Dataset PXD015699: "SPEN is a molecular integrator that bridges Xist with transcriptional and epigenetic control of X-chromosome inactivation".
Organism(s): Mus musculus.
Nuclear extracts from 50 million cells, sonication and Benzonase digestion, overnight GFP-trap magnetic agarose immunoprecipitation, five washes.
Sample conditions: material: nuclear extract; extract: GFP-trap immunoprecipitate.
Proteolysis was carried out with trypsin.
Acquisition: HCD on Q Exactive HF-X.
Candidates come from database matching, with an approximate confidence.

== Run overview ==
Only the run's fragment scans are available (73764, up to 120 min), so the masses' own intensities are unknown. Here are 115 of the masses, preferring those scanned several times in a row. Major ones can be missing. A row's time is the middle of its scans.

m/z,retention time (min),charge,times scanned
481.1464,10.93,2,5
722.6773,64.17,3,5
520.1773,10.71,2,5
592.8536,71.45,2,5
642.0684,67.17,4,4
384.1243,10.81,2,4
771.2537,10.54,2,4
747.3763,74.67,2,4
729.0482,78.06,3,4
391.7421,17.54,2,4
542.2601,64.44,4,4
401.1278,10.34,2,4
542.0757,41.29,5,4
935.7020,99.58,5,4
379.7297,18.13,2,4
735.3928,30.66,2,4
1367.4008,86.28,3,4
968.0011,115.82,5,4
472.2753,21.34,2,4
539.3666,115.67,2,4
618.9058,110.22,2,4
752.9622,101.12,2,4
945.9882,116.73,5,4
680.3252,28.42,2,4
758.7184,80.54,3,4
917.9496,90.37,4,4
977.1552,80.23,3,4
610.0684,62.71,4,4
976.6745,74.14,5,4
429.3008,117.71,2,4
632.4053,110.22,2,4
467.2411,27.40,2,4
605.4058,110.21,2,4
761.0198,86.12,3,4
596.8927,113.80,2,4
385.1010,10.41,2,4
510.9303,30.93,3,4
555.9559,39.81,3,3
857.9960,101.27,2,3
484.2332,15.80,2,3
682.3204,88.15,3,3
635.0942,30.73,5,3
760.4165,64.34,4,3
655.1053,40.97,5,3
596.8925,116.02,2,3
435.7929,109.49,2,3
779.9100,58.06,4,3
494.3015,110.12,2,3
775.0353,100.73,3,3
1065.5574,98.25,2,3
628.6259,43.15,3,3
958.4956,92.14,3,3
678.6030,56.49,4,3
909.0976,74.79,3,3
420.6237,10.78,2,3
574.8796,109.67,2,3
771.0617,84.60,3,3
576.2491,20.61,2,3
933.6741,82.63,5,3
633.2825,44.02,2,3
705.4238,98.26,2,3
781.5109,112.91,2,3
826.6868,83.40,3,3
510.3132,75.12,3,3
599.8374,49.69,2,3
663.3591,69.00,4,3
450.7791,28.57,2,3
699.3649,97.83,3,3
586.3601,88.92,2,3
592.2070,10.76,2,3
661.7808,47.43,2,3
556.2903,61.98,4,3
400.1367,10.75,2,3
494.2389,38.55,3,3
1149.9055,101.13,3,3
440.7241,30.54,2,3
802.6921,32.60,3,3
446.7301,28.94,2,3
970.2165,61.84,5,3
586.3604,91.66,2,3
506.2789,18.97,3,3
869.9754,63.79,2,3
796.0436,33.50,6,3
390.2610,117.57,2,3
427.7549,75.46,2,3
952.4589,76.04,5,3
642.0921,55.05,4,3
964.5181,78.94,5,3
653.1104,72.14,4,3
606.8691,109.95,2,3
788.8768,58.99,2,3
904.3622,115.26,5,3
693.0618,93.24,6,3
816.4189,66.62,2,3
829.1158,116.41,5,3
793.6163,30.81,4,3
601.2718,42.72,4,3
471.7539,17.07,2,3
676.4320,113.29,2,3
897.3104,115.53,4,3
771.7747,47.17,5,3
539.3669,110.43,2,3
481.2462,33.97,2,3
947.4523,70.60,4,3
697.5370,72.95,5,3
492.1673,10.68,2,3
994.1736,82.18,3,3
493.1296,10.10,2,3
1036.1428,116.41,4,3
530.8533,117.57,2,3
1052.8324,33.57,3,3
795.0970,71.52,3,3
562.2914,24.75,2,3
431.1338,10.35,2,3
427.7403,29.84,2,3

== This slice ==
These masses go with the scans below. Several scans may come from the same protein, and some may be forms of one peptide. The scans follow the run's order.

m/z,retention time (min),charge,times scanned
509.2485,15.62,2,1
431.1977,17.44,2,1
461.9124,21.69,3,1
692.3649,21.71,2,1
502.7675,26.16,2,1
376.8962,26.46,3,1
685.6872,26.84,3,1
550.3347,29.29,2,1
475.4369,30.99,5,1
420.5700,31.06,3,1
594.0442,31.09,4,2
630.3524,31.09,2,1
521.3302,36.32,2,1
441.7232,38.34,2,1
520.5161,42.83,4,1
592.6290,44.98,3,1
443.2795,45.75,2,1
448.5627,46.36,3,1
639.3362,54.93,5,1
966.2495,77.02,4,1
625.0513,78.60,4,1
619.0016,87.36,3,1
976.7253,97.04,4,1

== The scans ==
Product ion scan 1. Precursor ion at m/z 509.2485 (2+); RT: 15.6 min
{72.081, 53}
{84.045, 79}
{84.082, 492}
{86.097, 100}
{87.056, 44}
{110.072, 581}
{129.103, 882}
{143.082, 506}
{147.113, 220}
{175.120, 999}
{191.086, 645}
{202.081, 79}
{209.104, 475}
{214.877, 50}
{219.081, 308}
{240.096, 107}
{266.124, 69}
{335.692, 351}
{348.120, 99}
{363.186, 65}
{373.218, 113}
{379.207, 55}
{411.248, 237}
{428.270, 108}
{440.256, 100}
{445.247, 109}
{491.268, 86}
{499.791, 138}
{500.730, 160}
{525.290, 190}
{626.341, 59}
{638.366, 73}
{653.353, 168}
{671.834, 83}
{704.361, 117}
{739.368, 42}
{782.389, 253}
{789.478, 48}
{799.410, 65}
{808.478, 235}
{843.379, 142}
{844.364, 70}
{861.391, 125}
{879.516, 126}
Peptide: SMEQNPRR
Assignment confidence: 95%
Annotation: 84.045 is imm E-H2O, 87.056 is imm N, 175.120 is y1, 191.086 is a2, 219.081 is b2, 335.692 is y5++, 348.120 is b3, 411.248 is y3-NH3, 428.270 is y3, 500.730 is precursor-NH3++, 525.290 is y4-NH3, 653.353 is y5-NH3, 782.389 is y6-NH3, 799.410 is y6, 843.379 is b7
Further peaks fit a co-eluting peptide: HAGIKHPTR [z=2] - 209.104 is b2, 266.124 is b3, 373.218 is y3, 379.207 is b4, 808.478 is y7, 879.516 is y8

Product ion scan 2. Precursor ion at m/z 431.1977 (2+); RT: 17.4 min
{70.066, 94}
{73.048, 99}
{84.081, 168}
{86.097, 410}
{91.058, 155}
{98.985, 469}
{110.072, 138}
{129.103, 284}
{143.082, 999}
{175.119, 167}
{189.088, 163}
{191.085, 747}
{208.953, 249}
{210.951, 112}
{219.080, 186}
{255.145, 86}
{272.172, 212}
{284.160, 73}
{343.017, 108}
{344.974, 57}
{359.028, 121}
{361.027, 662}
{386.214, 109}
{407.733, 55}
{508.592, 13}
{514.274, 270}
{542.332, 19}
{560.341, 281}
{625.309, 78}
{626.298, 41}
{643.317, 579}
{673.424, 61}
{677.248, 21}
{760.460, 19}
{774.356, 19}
Against scan 1, the neutral mass is about 156.10 Da lighter. Shared peaks include that scan's b2 and y1. Moved by the same mass: that scan's y3 to 272.172 (y2 here), y6 to 643.317 (y5 here).
Peptide: SMEQNPR
Assignment confidence: 99%
Annotation: 70.066 is imm P, 175.119 is y1, 191.085 is a2, 219.080 is b2, 255.145 is y2-NH3, 272.172 is y2, 386.214 is y3, 514.274 is y4, 625.309 is y5-H2O, 643.317 is y5, 774.356 is y6

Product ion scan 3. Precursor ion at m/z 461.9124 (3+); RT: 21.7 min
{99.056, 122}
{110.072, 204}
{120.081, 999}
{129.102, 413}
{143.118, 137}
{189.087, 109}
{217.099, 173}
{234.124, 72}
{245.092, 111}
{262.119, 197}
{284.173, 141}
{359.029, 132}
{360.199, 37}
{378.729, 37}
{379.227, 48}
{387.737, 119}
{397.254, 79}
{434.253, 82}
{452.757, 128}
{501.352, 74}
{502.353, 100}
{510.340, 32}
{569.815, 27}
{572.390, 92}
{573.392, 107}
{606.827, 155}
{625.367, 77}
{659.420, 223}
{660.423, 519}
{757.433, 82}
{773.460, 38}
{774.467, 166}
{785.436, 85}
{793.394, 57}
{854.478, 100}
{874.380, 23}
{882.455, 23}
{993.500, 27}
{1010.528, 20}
Peptide: GSTKQEQDLLHK
Assignment confidence: 90%
Annotation: 110.072 is imm H, 129.102 is y1-H2O, 284.173 is y2, 397.254 is y3, 510.340 is y4, 569.815 is y9++, 625.367 is y5, 874.380 is b8, 882.455 is y7, 993.500 is y8-NH3, 1010.528 is y8

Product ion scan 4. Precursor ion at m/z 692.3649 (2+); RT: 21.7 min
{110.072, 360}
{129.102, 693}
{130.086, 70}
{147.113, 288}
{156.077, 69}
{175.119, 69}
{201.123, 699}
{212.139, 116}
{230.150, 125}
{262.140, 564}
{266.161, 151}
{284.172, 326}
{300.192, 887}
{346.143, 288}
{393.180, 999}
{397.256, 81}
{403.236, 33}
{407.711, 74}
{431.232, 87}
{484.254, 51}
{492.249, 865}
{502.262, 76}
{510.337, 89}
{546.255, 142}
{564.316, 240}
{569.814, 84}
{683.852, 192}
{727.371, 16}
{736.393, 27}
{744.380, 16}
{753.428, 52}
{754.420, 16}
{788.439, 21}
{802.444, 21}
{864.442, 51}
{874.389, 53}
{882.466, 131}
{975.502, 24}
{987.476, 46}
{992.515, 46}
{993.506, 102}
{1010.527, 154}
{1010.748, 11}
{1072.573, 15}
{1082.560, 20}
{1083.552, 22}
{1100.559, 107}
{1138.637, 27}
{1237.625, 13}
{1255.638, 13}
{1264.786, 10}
Same neutral mass as scan 3, in a different charge state and at about the same time. Shared peaks include scan 3's b8, y2, y3, y4, y7, y8 and y9++.
Peptide: GSTKQEQDLLHK
Assignment confidence: 99%
Annotation: 110.072 is imm H, 129.102 is y1-H2O, 130.086 is y1-NH3, 147.113 is y1, 266.161 is y2-H2O, 284.172 is y2, 397.256 is y3, 484.254 is b5-H2O, 502.262 is b5, 510.337 is y4, 569.814 is y9++, 683.852 is precursor-NH3++, 736.393 is y6-NH3, 753.428 is y6, 874.389 is b8, 882.466 is y7, 987.476 is b9, 992.515 is y8-H2O, 993.506 is y8-NH3, 1010.527 is y8, 1100.559 is b10, 1237.625 is b11

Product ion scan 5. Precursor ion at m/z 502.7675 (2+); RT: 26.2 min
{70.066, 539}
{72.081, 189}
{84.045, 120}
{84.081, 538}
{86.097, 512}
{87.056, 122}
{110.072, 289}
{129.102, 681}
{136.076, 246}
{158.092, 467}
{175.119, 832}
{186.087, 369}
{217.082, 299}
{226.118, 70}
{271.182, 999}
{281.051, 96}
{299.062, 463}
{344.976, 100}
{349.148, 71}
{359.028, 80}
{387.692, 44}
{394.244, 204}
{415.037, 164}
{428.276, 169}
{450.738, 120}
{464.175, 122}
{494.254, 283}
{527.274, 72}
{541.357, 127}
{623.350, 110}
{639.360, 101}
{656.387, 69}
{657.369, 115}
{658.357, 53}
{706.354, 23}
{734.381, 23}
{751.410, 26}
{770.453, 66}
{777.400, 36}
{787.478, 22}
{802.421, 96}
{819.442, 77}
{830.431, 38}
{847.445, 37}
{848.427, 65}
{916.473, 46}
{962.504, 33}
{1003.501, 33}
Peptide: NAYDIPRR
Assignment confidence: 99%
Annotation: 70.066 is imm P, 86.097 is imm L/I, 87.056 is a1, 136.076 is imm Y, 158.092 is a2, 175.119 is y1, 186.087 is b2, 271.182 is y4++, 349.148 is b3, 428.276 is y3, 464.175 is b4, 494.254 is precursor-NH3++, 541.357 is y4, 639.360 is y5-NH3, 656.387 is y5, 802.421 is y6-NH3, 819.442 is y6, 830.431 is b7

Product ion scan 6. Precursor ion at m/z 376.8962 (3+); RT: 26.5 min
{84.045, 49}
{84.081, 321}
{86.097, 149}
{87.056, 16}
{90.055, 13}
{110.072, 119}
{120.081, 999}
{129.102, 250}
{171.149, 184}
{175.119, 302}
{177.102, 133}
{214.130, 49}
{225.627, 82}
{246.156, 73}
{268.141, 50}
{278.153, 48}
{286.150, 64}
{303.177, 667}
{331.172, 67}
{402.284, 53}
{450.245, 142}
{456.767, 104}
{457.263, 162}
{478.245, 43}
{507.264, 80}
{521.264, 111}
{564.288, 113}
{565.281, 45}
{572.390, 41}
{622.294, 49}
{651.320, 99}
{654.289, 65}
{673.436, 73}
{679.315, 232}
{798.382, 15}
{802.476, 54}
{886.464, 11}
Peptide: VVQETGIKVR
Assignment confidence: 99%
Annotation: 84.045 is imm E-H2O, 84.081 is imm K-NH3, 86.097 is imm L/I, 171.149 is a2, 175.119 is y1, 402.284 is y3, 456.767 is y8-H2O++, 457.263 is y8-NH3++, 572.390 is y5, 673.436 is y6, 802.476 is y7
Further peaks fit a co-eluting peptide: SSRFSGGFGAR [z=3] - 246.156 is y2, 303.177 is y3, 331.172 is b3, 450.245 is y4, 478.245 is b4, 507.264 is y5, 564.288 is y6, 622.294 is b6, 651.320 is y7, 679.315 is b7

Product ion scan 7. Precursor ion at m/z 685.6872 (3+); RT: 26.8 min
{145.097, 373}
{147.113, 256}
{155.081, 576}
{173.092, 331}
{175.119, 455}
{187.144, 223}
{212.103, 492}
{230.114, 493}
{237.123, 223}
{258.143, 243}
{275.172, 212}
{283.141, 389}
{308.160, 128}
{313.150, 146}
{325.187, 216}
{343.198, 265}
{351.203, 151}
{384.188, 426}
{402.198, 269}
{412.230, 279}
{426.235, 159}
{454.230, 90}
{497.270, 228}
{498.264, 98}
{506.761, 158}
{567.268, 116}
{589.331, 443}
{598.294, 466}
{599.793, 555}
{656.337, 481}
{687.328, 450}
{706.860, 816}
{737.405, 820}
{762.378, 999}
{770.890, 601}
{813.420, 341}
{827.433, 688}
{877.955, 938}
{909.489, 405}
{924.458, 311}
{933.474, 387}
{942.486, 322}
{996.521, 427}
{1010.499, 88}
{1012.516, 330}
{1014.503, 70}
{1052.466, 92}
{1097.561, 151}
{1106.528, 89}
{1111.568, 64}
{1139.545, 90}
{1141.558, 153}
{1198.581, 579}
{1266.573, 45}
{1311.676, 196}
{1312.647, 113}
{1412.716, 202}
Peptide: ATQTLQTLGEAQSKGEHQK
Assignment confidence: 99%
Annotation: 145.097 is a2, 147.113 is y1, 155.081 is b2-H2O, 173.092 is b2, 212.103 is internal TQ-H2O, 230.114 is internal TQ, 258.143 is y2-NH3, 275.172 is y2, 283.141 is b3-H2O, 325.187 is internal QTL-H2O, 343.198 is internal QTL, 384.188 is b4-H2O, 402.198 is b4, 412.230 is y3, 497.270 is b5-H2O, 506.761 is y9++, 598.294 is y5, 599.793 is y11++, 656.337 is y12++, 706.860 is y13++, 762.378 is y14-NH3++, 770.890 is y14++, 813.420 is y7, 827.433 is y15++, 877.955 is y16++, 924.458 is y8-NH3, 933.474 is y17-NH3++, 1012.516 is y9, 1141.558 is y10, 1198.581 is y11, 1311.676 is y12, 1312.647 is b13-NH3, 1412.716 is y13

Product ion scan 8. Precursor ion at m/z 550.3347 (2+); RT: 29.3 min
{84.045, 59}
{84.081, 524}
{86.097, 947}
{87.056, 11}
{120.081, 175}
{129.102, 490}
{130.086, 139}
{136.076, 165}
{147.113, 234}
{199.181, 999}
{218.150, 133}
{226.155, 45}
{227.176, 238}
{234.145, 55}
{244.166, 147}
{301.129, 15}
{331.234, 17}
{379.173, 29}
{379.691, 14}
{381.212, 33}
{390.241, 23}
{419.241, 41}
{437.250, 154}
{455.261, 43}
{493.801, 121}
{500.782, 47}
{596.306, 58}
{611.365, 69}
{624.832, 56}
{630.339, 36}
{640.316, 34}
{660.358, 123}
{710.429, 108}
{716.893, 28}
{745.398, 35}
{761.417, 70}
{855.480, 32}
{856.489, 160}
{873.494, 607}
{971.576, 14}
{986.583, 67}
Peptide: LIYVRPNPK
Assignment confidence: 99%
Annotation: 84.081 is imm K-NH3, 86.097 is imm L/I, 87.056 is imm N, 129.102 is y1-H2O, 130.086 is y1-NH3, 136.076 is imm Y, 147.113 is y1, 199.181 is a2, 226.155 is y2-H2O, 227.176 is b2, 244.166 is y2, 390.241 is b3, 419.241 is internal YVR, 437.250 is y7++, 455.261 is y4, 493.801 is y8++, 611.365 is y5, 710.429 is y6, 873.494 is y7, 986.583 is y8

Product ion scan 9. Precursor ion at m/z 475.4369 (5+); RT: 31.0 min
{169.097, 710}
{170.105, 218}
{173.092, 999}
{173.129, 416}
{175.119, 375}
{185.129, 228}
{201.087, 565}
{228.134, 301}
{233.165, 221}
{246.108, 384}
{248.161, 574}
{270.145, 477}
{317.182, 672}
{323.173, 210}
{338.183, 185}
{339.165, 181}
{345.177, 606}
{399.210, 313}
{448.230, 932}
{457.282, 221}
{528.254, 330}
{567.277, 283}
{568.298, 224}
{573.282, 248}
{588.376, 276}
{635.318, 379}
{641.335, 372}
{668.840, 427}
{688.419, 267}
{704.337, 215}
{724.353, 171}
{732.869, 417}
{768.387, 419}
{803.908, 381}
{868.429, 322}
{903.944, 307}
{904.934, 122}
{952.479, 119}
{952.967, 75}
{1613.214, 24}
Peptide: AEPATPAEAAQSDRHSLLEHSR
Assignment confidence: 99%
Annotation: 169.097 is internal PA, 173.092 is a2, 175.119 is y1, 201.087 is b2, 270.145 is a3, 338.183 is internal HSL, 399.210 is y3, 528.254 is y4, 567.277 is b6, 635.318 is y17+++, 641.335 is y5, 668.840 is y11++, 724.353 is y12-NH3++, 732.869 is y12++, 768.387 is y13++, 803.908 is y14++, 868.429 is y15++, 903.944 is y16++, 952.479 is y17++

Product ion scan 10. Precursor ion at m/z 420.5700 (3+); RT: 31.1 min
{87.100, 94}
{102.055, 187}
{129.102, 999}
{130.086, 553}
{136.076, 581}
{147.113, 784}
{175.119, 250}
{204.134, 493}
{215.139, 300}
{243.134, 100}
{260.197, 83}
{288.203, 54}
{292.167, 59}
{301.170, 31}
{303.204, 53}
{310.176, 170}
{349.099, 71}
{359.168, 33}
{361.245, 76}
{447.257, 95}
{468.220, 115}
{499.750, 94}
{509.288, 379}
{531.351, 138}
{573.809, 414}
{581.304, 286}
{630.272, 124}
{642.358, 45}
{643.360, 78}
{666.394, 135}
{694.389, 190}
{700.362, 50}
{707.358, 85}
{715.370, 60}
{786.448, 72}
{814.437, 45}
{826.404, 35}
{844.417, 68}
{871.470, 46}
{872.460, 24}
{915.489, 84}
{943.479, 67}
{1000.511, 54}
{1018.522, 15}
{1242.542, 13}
Peptide: IESDRVIGSVGK
Assignment confidence: 99%
Annotation: 102.055 is imm E, 129.102 is y1-H2O, 130.086 is y1-NH3, 147.113 is y1, 204.134 is y2, 215.139 is a2, 243.134 is b2, 303.204 is y3, 359.168 is internal SDR, 447.257 is y5, 509.288 is y10++, 573.809 is y11++, 700.362 is b6

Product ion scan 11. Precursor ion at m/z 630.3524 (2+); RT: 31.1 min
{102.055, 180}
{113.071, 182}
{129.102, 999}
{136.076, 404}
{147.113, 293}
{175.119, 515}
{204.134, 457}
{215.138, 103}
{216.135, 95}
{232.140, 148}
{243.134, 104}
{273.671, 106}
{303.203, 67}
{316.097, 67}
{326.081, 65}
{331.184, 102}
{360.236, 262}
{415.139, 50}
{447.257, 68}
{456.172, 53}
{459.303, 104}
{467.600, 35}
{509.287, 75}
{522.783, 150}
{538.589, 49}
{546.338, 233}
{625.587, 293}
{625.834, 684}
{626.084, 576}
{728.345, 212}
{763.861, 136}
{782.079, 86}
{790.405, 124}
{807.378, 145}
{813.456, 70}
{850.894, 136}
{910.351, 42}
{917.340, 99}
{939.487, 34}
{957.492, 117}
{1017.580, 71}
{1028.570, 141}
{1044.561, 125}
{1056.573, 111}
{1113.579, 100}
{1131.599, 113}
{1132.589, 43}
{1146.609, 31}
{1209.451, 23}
Same neutral mass as scan 10, at another charge and at about the same time. Recurring here: scan 10's b2, y1, y2, y3, y5 and y10++.
Peptide: IESDRVIGSVGK
Assignment confidence: 99%
Annotation: 102.055 is imm E, 129.102 is y1-H2O, 147.113 is y1, 204.134 is y2, 215.138 is a2, 243.134 is b2, 303.203 is y3, 447.257 is y5, 509.287 is y10++, 813.456 is b7, 939.487 is b9-H2O, 957.492 is b9, 1017.580 is y10, 1028.570 is a10, 1056.573 is b10, 1113.579 is b11, 1146.609 is y11

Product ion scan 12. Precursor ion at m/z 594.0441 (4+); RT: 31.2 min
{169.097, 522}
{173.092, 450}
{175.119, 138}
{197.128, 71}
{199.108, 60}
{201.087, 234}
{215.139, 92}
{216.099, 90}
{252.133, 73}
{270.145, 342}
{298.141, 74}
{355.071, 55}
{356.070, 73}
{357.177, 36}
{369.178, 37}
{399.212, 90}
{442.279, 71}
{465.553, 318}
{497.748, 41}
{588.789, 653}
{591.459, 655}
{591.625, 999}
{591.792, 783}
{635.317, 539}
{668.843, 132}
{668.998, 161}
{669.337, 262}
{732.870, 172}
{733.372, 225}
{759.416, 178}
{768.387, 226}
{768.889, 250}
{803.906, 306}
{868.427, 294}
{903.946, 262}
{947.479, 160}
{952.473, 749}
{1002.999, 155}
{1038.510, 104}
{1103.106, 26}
The same neutral mass as scan 9, in a different charge state and at about the same time. The peaks in common include that scan's y11++, y12++, y13++, y14++, y15++, y16++, y17++ and y17+++.
Peptide: AEPATPAEAAQSDRHSLLEHSR
Assignment confidence: 99%
Annotation: 169.097 is internal PA, 173.092 is a2, 175.119 is y1, 199.108 is internal TP, 201.087 is b2, 216.099 is internal QS, 270.145 is a3, 298.141 is b3, 369.178 is b4, 399.212 is y3, 635.317 is y17+++, 668.843 is y11++, 668.998 is y18+++, 669.337 is y18+++ isotope, 732.870 is y12++, 733.372 is y12++ isotope, 768.387 is y13++, 768.889 is y13++ isotope, 803.906 is y14++, 868.427 is y15++, 903.946 is y16++, 952.473 is y17++, 1002.999 is y18++, 1038.510 is y19++

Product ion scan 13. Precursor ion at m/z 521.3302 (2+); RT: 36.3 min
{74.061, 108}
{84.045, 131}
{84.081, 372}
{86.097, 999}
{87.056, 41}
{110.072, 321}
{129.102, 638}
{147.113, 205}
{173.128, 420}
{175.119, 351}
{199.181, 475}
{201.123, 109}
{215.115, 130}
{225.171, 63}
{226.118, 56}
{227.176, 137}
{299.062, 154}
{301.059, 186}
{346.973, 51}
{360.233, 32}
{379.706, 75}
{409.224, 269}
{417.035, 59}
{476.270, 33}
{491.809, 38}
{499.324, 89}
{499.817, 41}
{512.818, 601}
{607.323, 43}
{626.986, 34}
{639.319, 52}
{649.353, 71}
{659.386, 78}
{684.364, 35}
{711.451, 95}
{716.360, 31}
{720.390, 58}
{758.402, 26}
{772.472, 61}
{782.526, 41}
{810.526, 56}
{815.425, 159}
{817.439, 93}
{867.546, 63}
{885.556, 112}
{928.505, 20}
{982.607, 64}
Peptide: RLITGLGVGR
Assignment confidence: 99%
Annotation: 74.061 is imm T, 86.097 is imm L/I, 175.119 is y1, 215.115 is y2-NH3, 512.818 is precursor-NH3++, 659.386 is y7, 711.451 is b7, 772.472 is y8, 782.526 is a8, 810.526 is b8, 867.546 is b9, 885.556 is y9

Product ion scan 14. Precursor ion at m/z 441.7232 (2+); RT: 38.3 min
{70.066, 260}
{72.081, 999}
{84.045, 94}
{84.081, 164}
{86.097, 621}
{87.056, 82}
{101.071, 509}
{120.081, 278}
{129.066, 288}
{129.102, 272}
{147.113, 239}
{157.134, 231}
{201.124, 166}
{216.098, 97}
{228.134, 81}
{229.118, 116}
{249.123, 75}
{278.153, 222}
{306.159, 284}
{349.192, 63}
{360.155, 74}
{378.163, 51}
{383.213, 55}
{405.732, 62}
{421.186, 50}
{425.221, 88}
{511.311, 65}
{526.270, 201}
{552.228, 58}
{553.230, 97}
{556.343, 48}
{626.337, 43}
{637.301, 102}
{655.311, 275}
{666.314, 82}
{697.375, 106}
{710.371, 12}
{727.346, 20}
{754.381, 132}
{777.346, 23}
Peptide: GAVETFMK
Assignment confidence: 99%
Annotation: 72.081 is imm V, 84.045 is imm E-H2O, 84.081 is imm K-NH3, 101.071 is a2, 120.081 is imm F, 129.066 is b2, 129.102 is y1-H2O, 147.113 is y1, 201.124 is internal VE-CO, 228.134 is b3, 229.118 is internal VE, 249.123 is internal TF, 278.153 is y2, 360.155 is internal ETF-H2O, 378.163 is internal ETF, 425.221 is y3, 526.270 is y4, 637.301 is y5-H2O, 655.311 is y5, 754.381 is y6

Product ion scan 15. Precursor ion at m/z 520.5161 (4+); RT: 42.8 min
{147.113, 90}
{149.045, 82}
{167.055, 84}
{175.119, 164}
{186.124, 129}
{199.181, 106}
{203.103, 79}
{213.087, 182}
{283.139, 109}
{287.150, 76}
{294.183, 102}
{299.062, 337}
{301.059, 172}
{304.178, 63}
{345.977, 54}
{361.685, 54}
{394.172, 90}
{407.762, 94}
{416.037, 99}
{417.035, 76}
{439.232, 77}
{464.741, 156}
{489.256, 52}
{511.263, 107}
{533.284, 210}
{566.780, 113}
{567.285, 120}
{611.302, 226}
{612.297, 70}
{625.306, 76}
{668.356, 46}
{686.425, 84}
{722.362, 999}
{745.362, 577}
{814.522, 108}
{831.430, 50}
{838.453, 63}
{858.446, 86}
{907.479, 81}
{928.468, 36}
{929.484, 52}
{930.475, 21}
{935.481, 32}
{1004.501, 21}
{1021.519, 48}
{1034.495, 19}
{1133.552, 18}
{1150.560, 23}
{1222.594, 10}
Peptide: FRQTPDLAENGKPWTYR
Assignment confidence: 99%
Annotation: 175.119 is y1, 186.124 is internal GK, 213.087 is internal PD, 287.150 is b2-NH3, 304.178 is b2, 361.685 is y5++, 439.232 is y3, 511.263 is y8++, 533.284 is b4, 566.780 is y9-H2O++, 567.285 is y9-H2O++ isotope, 611.302 is y10++, 625.306 is y4, 722.362 is y5, 745.362 is b6, 858.446 is b7, 907.479 is y7, 929.484 is b8, 1004.501 is y8-NH3, 1021.519 is y8, 1150.560 is y9

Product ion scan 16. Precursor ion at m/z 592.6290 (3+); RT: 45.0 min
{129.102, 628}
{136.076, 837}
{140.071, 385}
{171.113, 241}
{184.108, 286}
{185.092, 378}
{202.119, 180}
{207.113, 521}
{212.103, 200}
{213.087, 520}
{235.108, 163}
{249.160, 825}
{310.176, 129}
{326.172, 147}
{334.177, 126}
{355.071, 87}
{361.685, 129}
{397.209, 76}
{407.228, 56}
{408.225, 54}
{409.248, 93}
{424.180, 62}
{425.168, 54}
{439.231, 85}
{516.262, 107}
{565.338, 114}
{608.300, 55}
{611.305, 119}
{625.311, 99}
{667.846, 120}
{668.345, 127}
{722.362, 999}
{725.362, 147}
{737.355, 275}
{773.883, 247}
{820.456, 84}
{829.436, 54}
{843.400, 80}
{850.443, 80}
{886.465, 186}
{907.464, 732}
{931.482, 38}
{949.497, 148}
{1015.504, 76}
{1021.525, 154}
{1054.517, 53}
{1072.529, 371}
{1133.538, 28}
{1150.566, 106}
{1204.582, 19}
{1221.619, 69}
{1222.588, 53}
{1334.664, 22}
Compared with scan 15, this peptide measures about 303.17 Da lighter. Recurring here: scan 15's y3, y4, y5, y5++, y8, y9 and y10++.
Peptide: QTPDLAENGKPWTYR
Assignment confidence: 99%
Annotation: 136.076 is imm Y, 202.119 is a2, 212.103 is b2-H2O, 213.087 is b2-NH3, 326.172 is internal PDL, 361.685 is y5++, 397.209 is internal PDLA, 424.180 is b4-H2O, 425.168 is b4-NH3, 439.231 is y3, 516.262 is y13+++, 608.300 is b6-H2O, 611.305 is y10++, 625.311 is y4, 667.846 is y11++, 668.345 is y11++ isotope, 722.362 is y5, 725.362 is y12++, 737.355 is b7-H2O, 773.883 is y13++, 1021.525 is y8, 1054.517 is b10, 1150.566 is y9, 1204.582 is y10-NH3

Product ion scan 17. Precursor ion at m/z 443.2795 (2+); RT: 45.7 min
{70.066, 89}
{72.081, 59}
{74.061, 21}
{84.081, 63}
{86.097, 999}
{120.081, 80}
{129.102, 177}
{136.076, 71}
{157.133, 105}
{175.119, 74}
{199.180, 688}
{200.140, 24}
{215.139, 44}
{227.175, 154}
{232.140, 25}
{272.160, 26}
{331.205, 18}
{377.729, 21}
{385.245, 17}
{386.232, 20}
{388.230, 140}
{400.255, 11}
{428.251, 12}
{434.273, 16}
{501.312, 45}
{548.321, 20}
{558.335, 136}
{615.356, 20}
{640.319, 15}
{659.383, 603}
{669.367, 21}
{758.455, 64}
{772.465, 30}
Relative to scan 13, this peptide measures about 156.10 Da lighter. Recurring here: scan 13's y1, y7 and y8.
Peptide: LITGLGVGR
Assignment confidence: 99%
Annotation: 72.081 is imm V, 74.061 is imm T, 86.097 is imm L/I, 175.119 is y1, 199.180 is a2, 215.139 is internal IT, 227.175 is b2, 232.140 is y2, 272.160 is internal ITG, 331.205 is y3, 377.729 is y8-H2O++, 385.245 is b4, 388.230 is y4, 434.273 is precursor-H2O++, 501.312 is y5, 558.335 is y6, 659.383 is y7, 772.465 is y8

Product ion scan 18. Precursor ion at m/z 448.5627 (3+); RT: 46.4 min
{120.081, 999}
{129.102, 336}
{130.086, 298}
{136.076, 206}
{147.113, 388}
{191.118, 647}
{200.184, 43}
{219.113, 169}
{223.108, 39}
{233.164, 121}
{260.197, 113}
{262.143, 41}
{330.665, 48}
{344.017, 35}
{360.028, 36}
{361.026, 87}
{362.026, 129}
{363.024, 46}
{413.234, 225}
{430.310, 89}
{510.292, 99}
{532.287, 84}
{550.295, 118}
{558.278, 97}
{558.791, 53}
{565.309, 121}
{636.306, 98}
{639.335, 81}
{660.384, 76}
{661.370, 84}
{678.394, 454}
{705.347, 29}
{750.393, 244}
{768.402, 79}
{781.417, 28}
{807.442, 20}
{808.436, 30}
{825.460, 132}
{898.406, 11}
Peptide: WRQSFESYLK
Assignment confidence: 99%
Annotation: 120.081 is imm F, 129.102 is y1-H2O, 130.086 is y1-NH3, 136.076 is imm Y, 147.113 is y1, 260.197 is y2, 510.292 is y4, 558.278 is b4, 639.335 is y5, 705.347 is b5

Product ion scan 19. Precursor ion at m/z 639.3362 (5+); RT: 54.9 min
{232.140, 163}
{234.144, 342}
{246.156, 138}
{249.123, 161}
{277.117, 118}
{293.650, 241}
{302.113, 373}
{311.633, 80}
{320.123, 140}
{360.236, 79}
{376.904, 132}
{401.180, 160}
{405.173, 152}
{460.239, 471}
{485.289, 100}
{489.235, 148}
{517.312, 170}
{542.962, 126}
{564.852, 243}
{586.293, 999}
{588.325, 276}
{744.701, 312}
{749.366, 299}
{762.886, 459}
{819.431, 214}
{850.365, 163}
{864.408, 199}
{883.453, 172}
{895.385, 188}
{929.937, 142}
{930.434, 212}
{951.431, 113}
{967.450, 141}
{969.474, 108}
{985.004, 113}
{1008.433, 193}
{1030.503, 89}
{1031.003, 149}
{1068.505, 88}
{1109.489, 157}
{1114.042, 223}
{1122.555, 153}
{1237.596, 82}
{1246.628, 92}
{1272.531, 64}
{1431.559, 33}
Peptide: KDRKPLQEDDVAEIQHAEEFLIKPESK
Assignment confidence: 90%
Annotation: 234.144 is y2, 460.239 is y4, 588.325 is y5, 744.701 is b19+++, 762.886 is b13++, 819.431 is b14++, 883.453 is b15++, 1246.628 is b21++

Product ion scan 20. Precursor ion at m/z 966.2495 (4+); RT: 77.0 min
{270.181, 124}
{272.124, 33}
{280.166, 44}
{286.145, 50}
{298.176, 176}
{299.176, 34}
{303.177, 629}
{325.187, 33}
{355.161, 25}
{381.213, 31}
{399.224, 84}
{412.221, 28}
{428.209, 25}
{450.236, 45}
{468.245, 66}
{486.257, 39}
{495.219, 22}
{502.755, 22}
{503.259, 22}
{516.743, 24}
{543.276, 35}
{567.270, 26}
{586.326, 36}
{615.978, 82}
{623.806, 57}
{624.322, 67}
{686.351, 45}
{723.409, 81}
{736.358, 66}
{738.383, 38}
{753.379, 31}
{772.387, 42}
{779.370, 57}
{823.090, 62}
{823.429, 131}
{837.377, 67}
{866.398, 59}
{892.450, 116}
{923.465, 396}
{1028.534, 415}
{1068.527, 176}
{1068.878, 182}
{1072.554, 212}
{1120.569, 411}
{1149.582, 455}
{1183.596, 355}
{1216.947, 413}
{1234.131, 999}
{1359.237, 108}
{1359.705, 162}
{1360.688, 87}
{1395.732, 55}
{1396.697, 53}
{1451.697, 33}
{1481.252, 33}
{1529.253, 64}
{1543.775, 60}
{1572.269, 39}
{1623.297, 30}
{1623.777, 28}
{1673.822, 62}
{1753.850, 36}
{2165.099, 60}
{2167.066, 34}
Peptide: LTTTSGVQDELHLPLNSPLPGSELTKEPFRWDQR
Assignment confidence: 60%
Also possible: anything else - 40%
Annotation: 298.176 is b3-H2O, 303.177 is y2, 325.187 is internal PLN, 399.224 is b4-H2O, 412.221 is internal PLNS, 486.257 is b5-H2O, 495.219 is internal DELH, 502.755 is y7++, 503.259 is y7++ isotope, 543.276 is b6-H2O, 567.270 is y8++, 615.978 is y15+++, 738.383 is y11++, 823.090 is y21+++, 823.429 is y21+++ isotope, 923.465 is y15++, 1028.534 is y17++, 1120.569 is b22-H2O++, 1234.131 is y21++, 1359.237 is y23++, 1395.732 is b13, 1529.253 is y26-NH3++, 1673.822 is y13-H2O

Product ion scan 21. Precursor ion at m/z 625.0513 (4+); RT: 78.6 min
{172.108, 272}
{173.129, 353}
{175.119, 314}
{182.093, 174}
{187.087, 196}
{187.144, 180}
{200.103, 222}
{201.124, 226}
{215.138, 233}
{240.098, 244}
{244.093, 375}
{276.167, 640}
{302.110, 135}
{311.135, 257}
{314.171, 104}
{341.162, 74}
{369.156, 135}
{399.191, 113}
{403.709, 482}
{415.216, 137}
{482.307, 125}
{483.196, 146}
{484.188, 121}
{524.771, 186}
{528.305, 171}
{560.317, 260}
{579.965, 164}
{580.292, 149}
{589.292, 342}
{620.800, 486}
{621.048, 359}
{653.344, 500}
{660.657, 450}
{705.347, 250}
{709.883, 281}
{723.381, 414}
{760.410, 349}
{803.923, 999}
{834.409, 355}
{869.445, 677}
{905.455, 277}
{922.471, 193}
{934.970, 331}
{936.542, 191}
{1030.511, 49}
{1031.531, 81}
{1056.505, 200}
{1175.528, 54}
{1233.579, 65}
Peptide: QAWDQMMSTLKELEARSSETR
Assignment confidence: 99%
Annotation: 172.108 is a2, 175.119 is y1, 182.093 is b2-H2O, 187.144 is internal TL-CO, 200.103 is b2, 215.138 is internal TL, 244.093 is internal DQ, 276.167 is y2, 314.171 is internal LEA, 369.156 is b3-NH3, 403.709 is y7++, 483.196 is b4-H2O, 524.771 is y9++, 579.965 is y15+++, 580.292 is y10-H2O++, 589.292 is y10++, 620.800 is precursor-NH3++++, 621.048 is precursor-NH3++++ isotope, 653.344 is y11++, 709.883 is y12++, 760.410 is y13++, 803.923 is y14++, 869.445 is y15++, 934.970 is y16++, 1056.505 is y18++

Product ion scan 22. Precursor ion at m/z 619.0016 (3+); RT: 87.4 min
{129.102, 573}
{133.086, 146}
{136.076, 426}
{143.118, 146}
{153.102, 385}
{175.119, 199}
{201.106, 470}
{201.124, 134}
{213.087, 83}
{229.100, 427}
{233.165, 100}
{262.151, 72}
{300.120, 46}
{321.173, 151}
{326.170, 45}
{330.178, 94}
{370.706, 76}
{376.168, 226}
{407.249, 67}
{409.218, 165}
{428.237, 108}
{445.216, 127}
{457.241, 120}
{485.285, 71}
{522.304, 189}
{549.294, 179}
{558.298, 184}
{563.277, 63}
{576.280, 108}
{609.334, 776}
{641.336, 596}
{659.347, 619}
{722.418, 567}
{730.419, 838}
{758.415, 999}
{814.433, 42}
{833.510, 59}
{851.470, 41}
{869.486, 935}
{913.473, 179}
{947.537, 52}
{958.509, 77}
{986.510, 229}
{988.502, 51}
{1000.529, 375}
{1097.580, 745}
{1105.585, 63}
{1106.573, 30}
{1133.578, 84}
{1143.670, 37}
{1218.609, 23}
Peptide: RNSSLTVPMFLSLFSR
Assignment confidence: 99%
Annotation: 175.119 is y1, 201.106 is internal PM-CO, 201.124 is internal SL, 229.100 is internal PM, 262.151 is y2, 321.173 is b6-H2O++, 330.178 is b6++, 370.706 is b7-H2O++, 376.168 is internal PMF, 409.218 is y3, 428.237 is b8++, 445.216 is b4, 522.304 is y4, 549.294 is y9++, 558.298 is b5, 576.280 is internal PMFLS, 609.334 is y5, 641.336 is b6-H2O, 659.347 is b6, 722.418 is y6, 730.419 is a7, 758.415 is b7, 851.470 is y7-H2O, 869.486 is y7, 958.509 is a9, 986.510 is b9, 1000.529 is y8, 1097.580 is y9, 1105.585 is a10, 1133.578 is b10

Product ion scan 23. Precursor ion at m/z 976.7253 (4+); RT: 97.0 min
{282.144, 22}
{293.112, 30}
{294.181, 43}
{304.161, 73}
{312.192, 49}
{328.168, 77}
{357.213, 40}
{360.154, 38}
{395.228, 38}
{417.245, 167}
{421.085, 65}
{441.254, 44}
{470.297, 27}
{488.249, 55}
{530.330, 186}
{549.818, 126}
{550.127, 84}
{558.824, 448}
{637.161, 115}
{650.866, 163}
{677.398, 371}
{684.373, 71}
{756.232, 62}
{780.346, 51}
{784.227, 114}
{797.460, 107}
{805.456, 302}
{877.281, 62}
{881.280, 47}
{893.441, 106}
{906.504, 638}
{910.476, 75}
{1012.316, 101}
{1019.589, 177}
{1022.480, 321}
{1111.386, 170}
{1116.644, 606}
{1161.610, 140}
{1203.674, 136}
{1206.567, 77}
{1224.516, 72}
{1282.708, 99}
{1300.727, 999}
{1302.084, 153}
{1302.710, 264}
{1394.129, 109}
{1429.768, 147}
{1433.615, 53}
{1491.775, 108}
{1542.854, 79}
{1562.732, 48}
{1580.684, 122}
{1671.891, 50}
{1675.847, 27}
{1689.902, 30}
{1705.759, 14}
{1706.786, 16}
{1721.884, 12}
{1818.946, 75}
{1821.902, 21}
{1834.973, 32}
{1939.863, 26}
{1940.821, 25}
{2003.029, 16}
Peptide: FSCTDCEPMVIDKLPFDKYELEPSPLTQFILER
Assignment confidence: 99%
Annotation: 282.144 is internal PSP, 293.112 is internal YE, 294.181 is internal PLT-H2O, 304.161 is y2, 312.192 is internal PLT, 328.168 is internal PMV, 357.213 is internal IDK, 360.154 is internal PFD, 395.228 is internal PSPL, 417.245 is y3, 441.254 is internal PMVI, 470.297 is internal IDKL, 488.249 is internal PFDK, 530.330 is y4, 549.818 is y9-H2O++, 558.824 is y9++, 650.866 is y11++, 677.398 is y5, 684.373 is internal PMVIDK, 805.456 is y6, 906.504 is y7, 1019.589 is y8, 1116.644 is y9, 1161.610 is y19++, 1203.674 is y10, 1282.708 is y11-H2O, 1300.727 is y11, 1429.768 is y12, 1542.854 is y13, 1671.891 is y14, 1675.847 is y28++, 1834.973 is y15

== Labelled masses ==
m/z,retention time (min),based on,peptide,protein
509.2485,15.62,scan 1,SMEQNPRR,Mybbp1a
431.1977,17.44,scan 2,SMEQNPR,Mybbp1a
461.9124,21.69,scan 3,GSTKQEQDLLHK,Mybbp1a
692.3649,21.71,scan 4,GSTKQEQDLLHK,Mybbp1a
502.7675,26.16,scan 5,NAYDIPRR,Ints6 (or a close relative)
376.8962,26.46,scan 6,VVQETGIKVR,Ints6
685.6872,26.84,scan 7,ATQTLQTLGEAQSKGEHQK,Mybbp1a
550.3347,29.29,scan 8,LIYVRPNPK,Ints6
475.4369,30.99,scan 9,AEPATPAEAAQSDRHSLLEHSR,Mybbp1a
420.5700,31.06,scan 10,IESDRVIGSVGK,Ints6
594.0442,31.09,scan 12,AEPATPAEAAQSDRHSLLEHSR,Mybbp1a
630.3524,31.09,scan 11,IESDRVIGSVGK,Ints6
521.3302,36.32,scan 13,RLITGLGVGR,Mybbp1a
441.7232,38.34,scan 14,GAVETFMK,Ints6
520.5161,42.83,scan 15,FRQTPDLAENGKPWTYR,Mybbp1a
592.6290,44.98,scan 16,QTPDLAENGKPWTYR,Mybbp1a
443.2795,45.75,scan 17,LITGLGVGR,Mybbp1a
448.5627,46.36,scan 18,WRQSFESYLK,Ints6
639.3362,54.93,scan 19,KDRKPLQEDDVAEIQHAEEFLIKPESK,Dkc1
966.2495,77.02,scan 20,LTTTSGVQDELHLPLNSPLPGSELTKEPFRWDQR (uncertain),"Ints6, if the peptide is right"
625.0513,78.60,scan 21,QAWDQMMSTLKELEARSSETR,Mybbp1a
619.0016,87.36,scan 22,RNSSLTVPMFLSLFSR,Mybbp1a
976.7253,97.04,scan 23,FSCTDCEPMVIDKLPFDKYELEPSPLTQFILER,Ints6

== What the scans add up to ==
- Scans 1, 2, 3, 4, 7, 9, 12, 13, 15, 16, 17, 21 and 22: 11 peptides of Myb-binding protein 1A (Mybbp1a, Q7TPV4). These scans cover residues 10-31, 74-83, 526-542, 569-589, 625-632, 863-874, 984-999 and 1060-1078 of its 1344 residues.
- Scans 5, 6, 8, 10, 11, 14, 18 and 23: 7 peptides of Integrator complex subunit 6 (Ints6, Q6PCM2). These scans cover residues 30-37, 267-275, 309-341, 408-417, 465-476, 478-487 and 542-549 of its 883 residues. 1 of the peptides could also come from a close relative. Scan 20 may belong here too.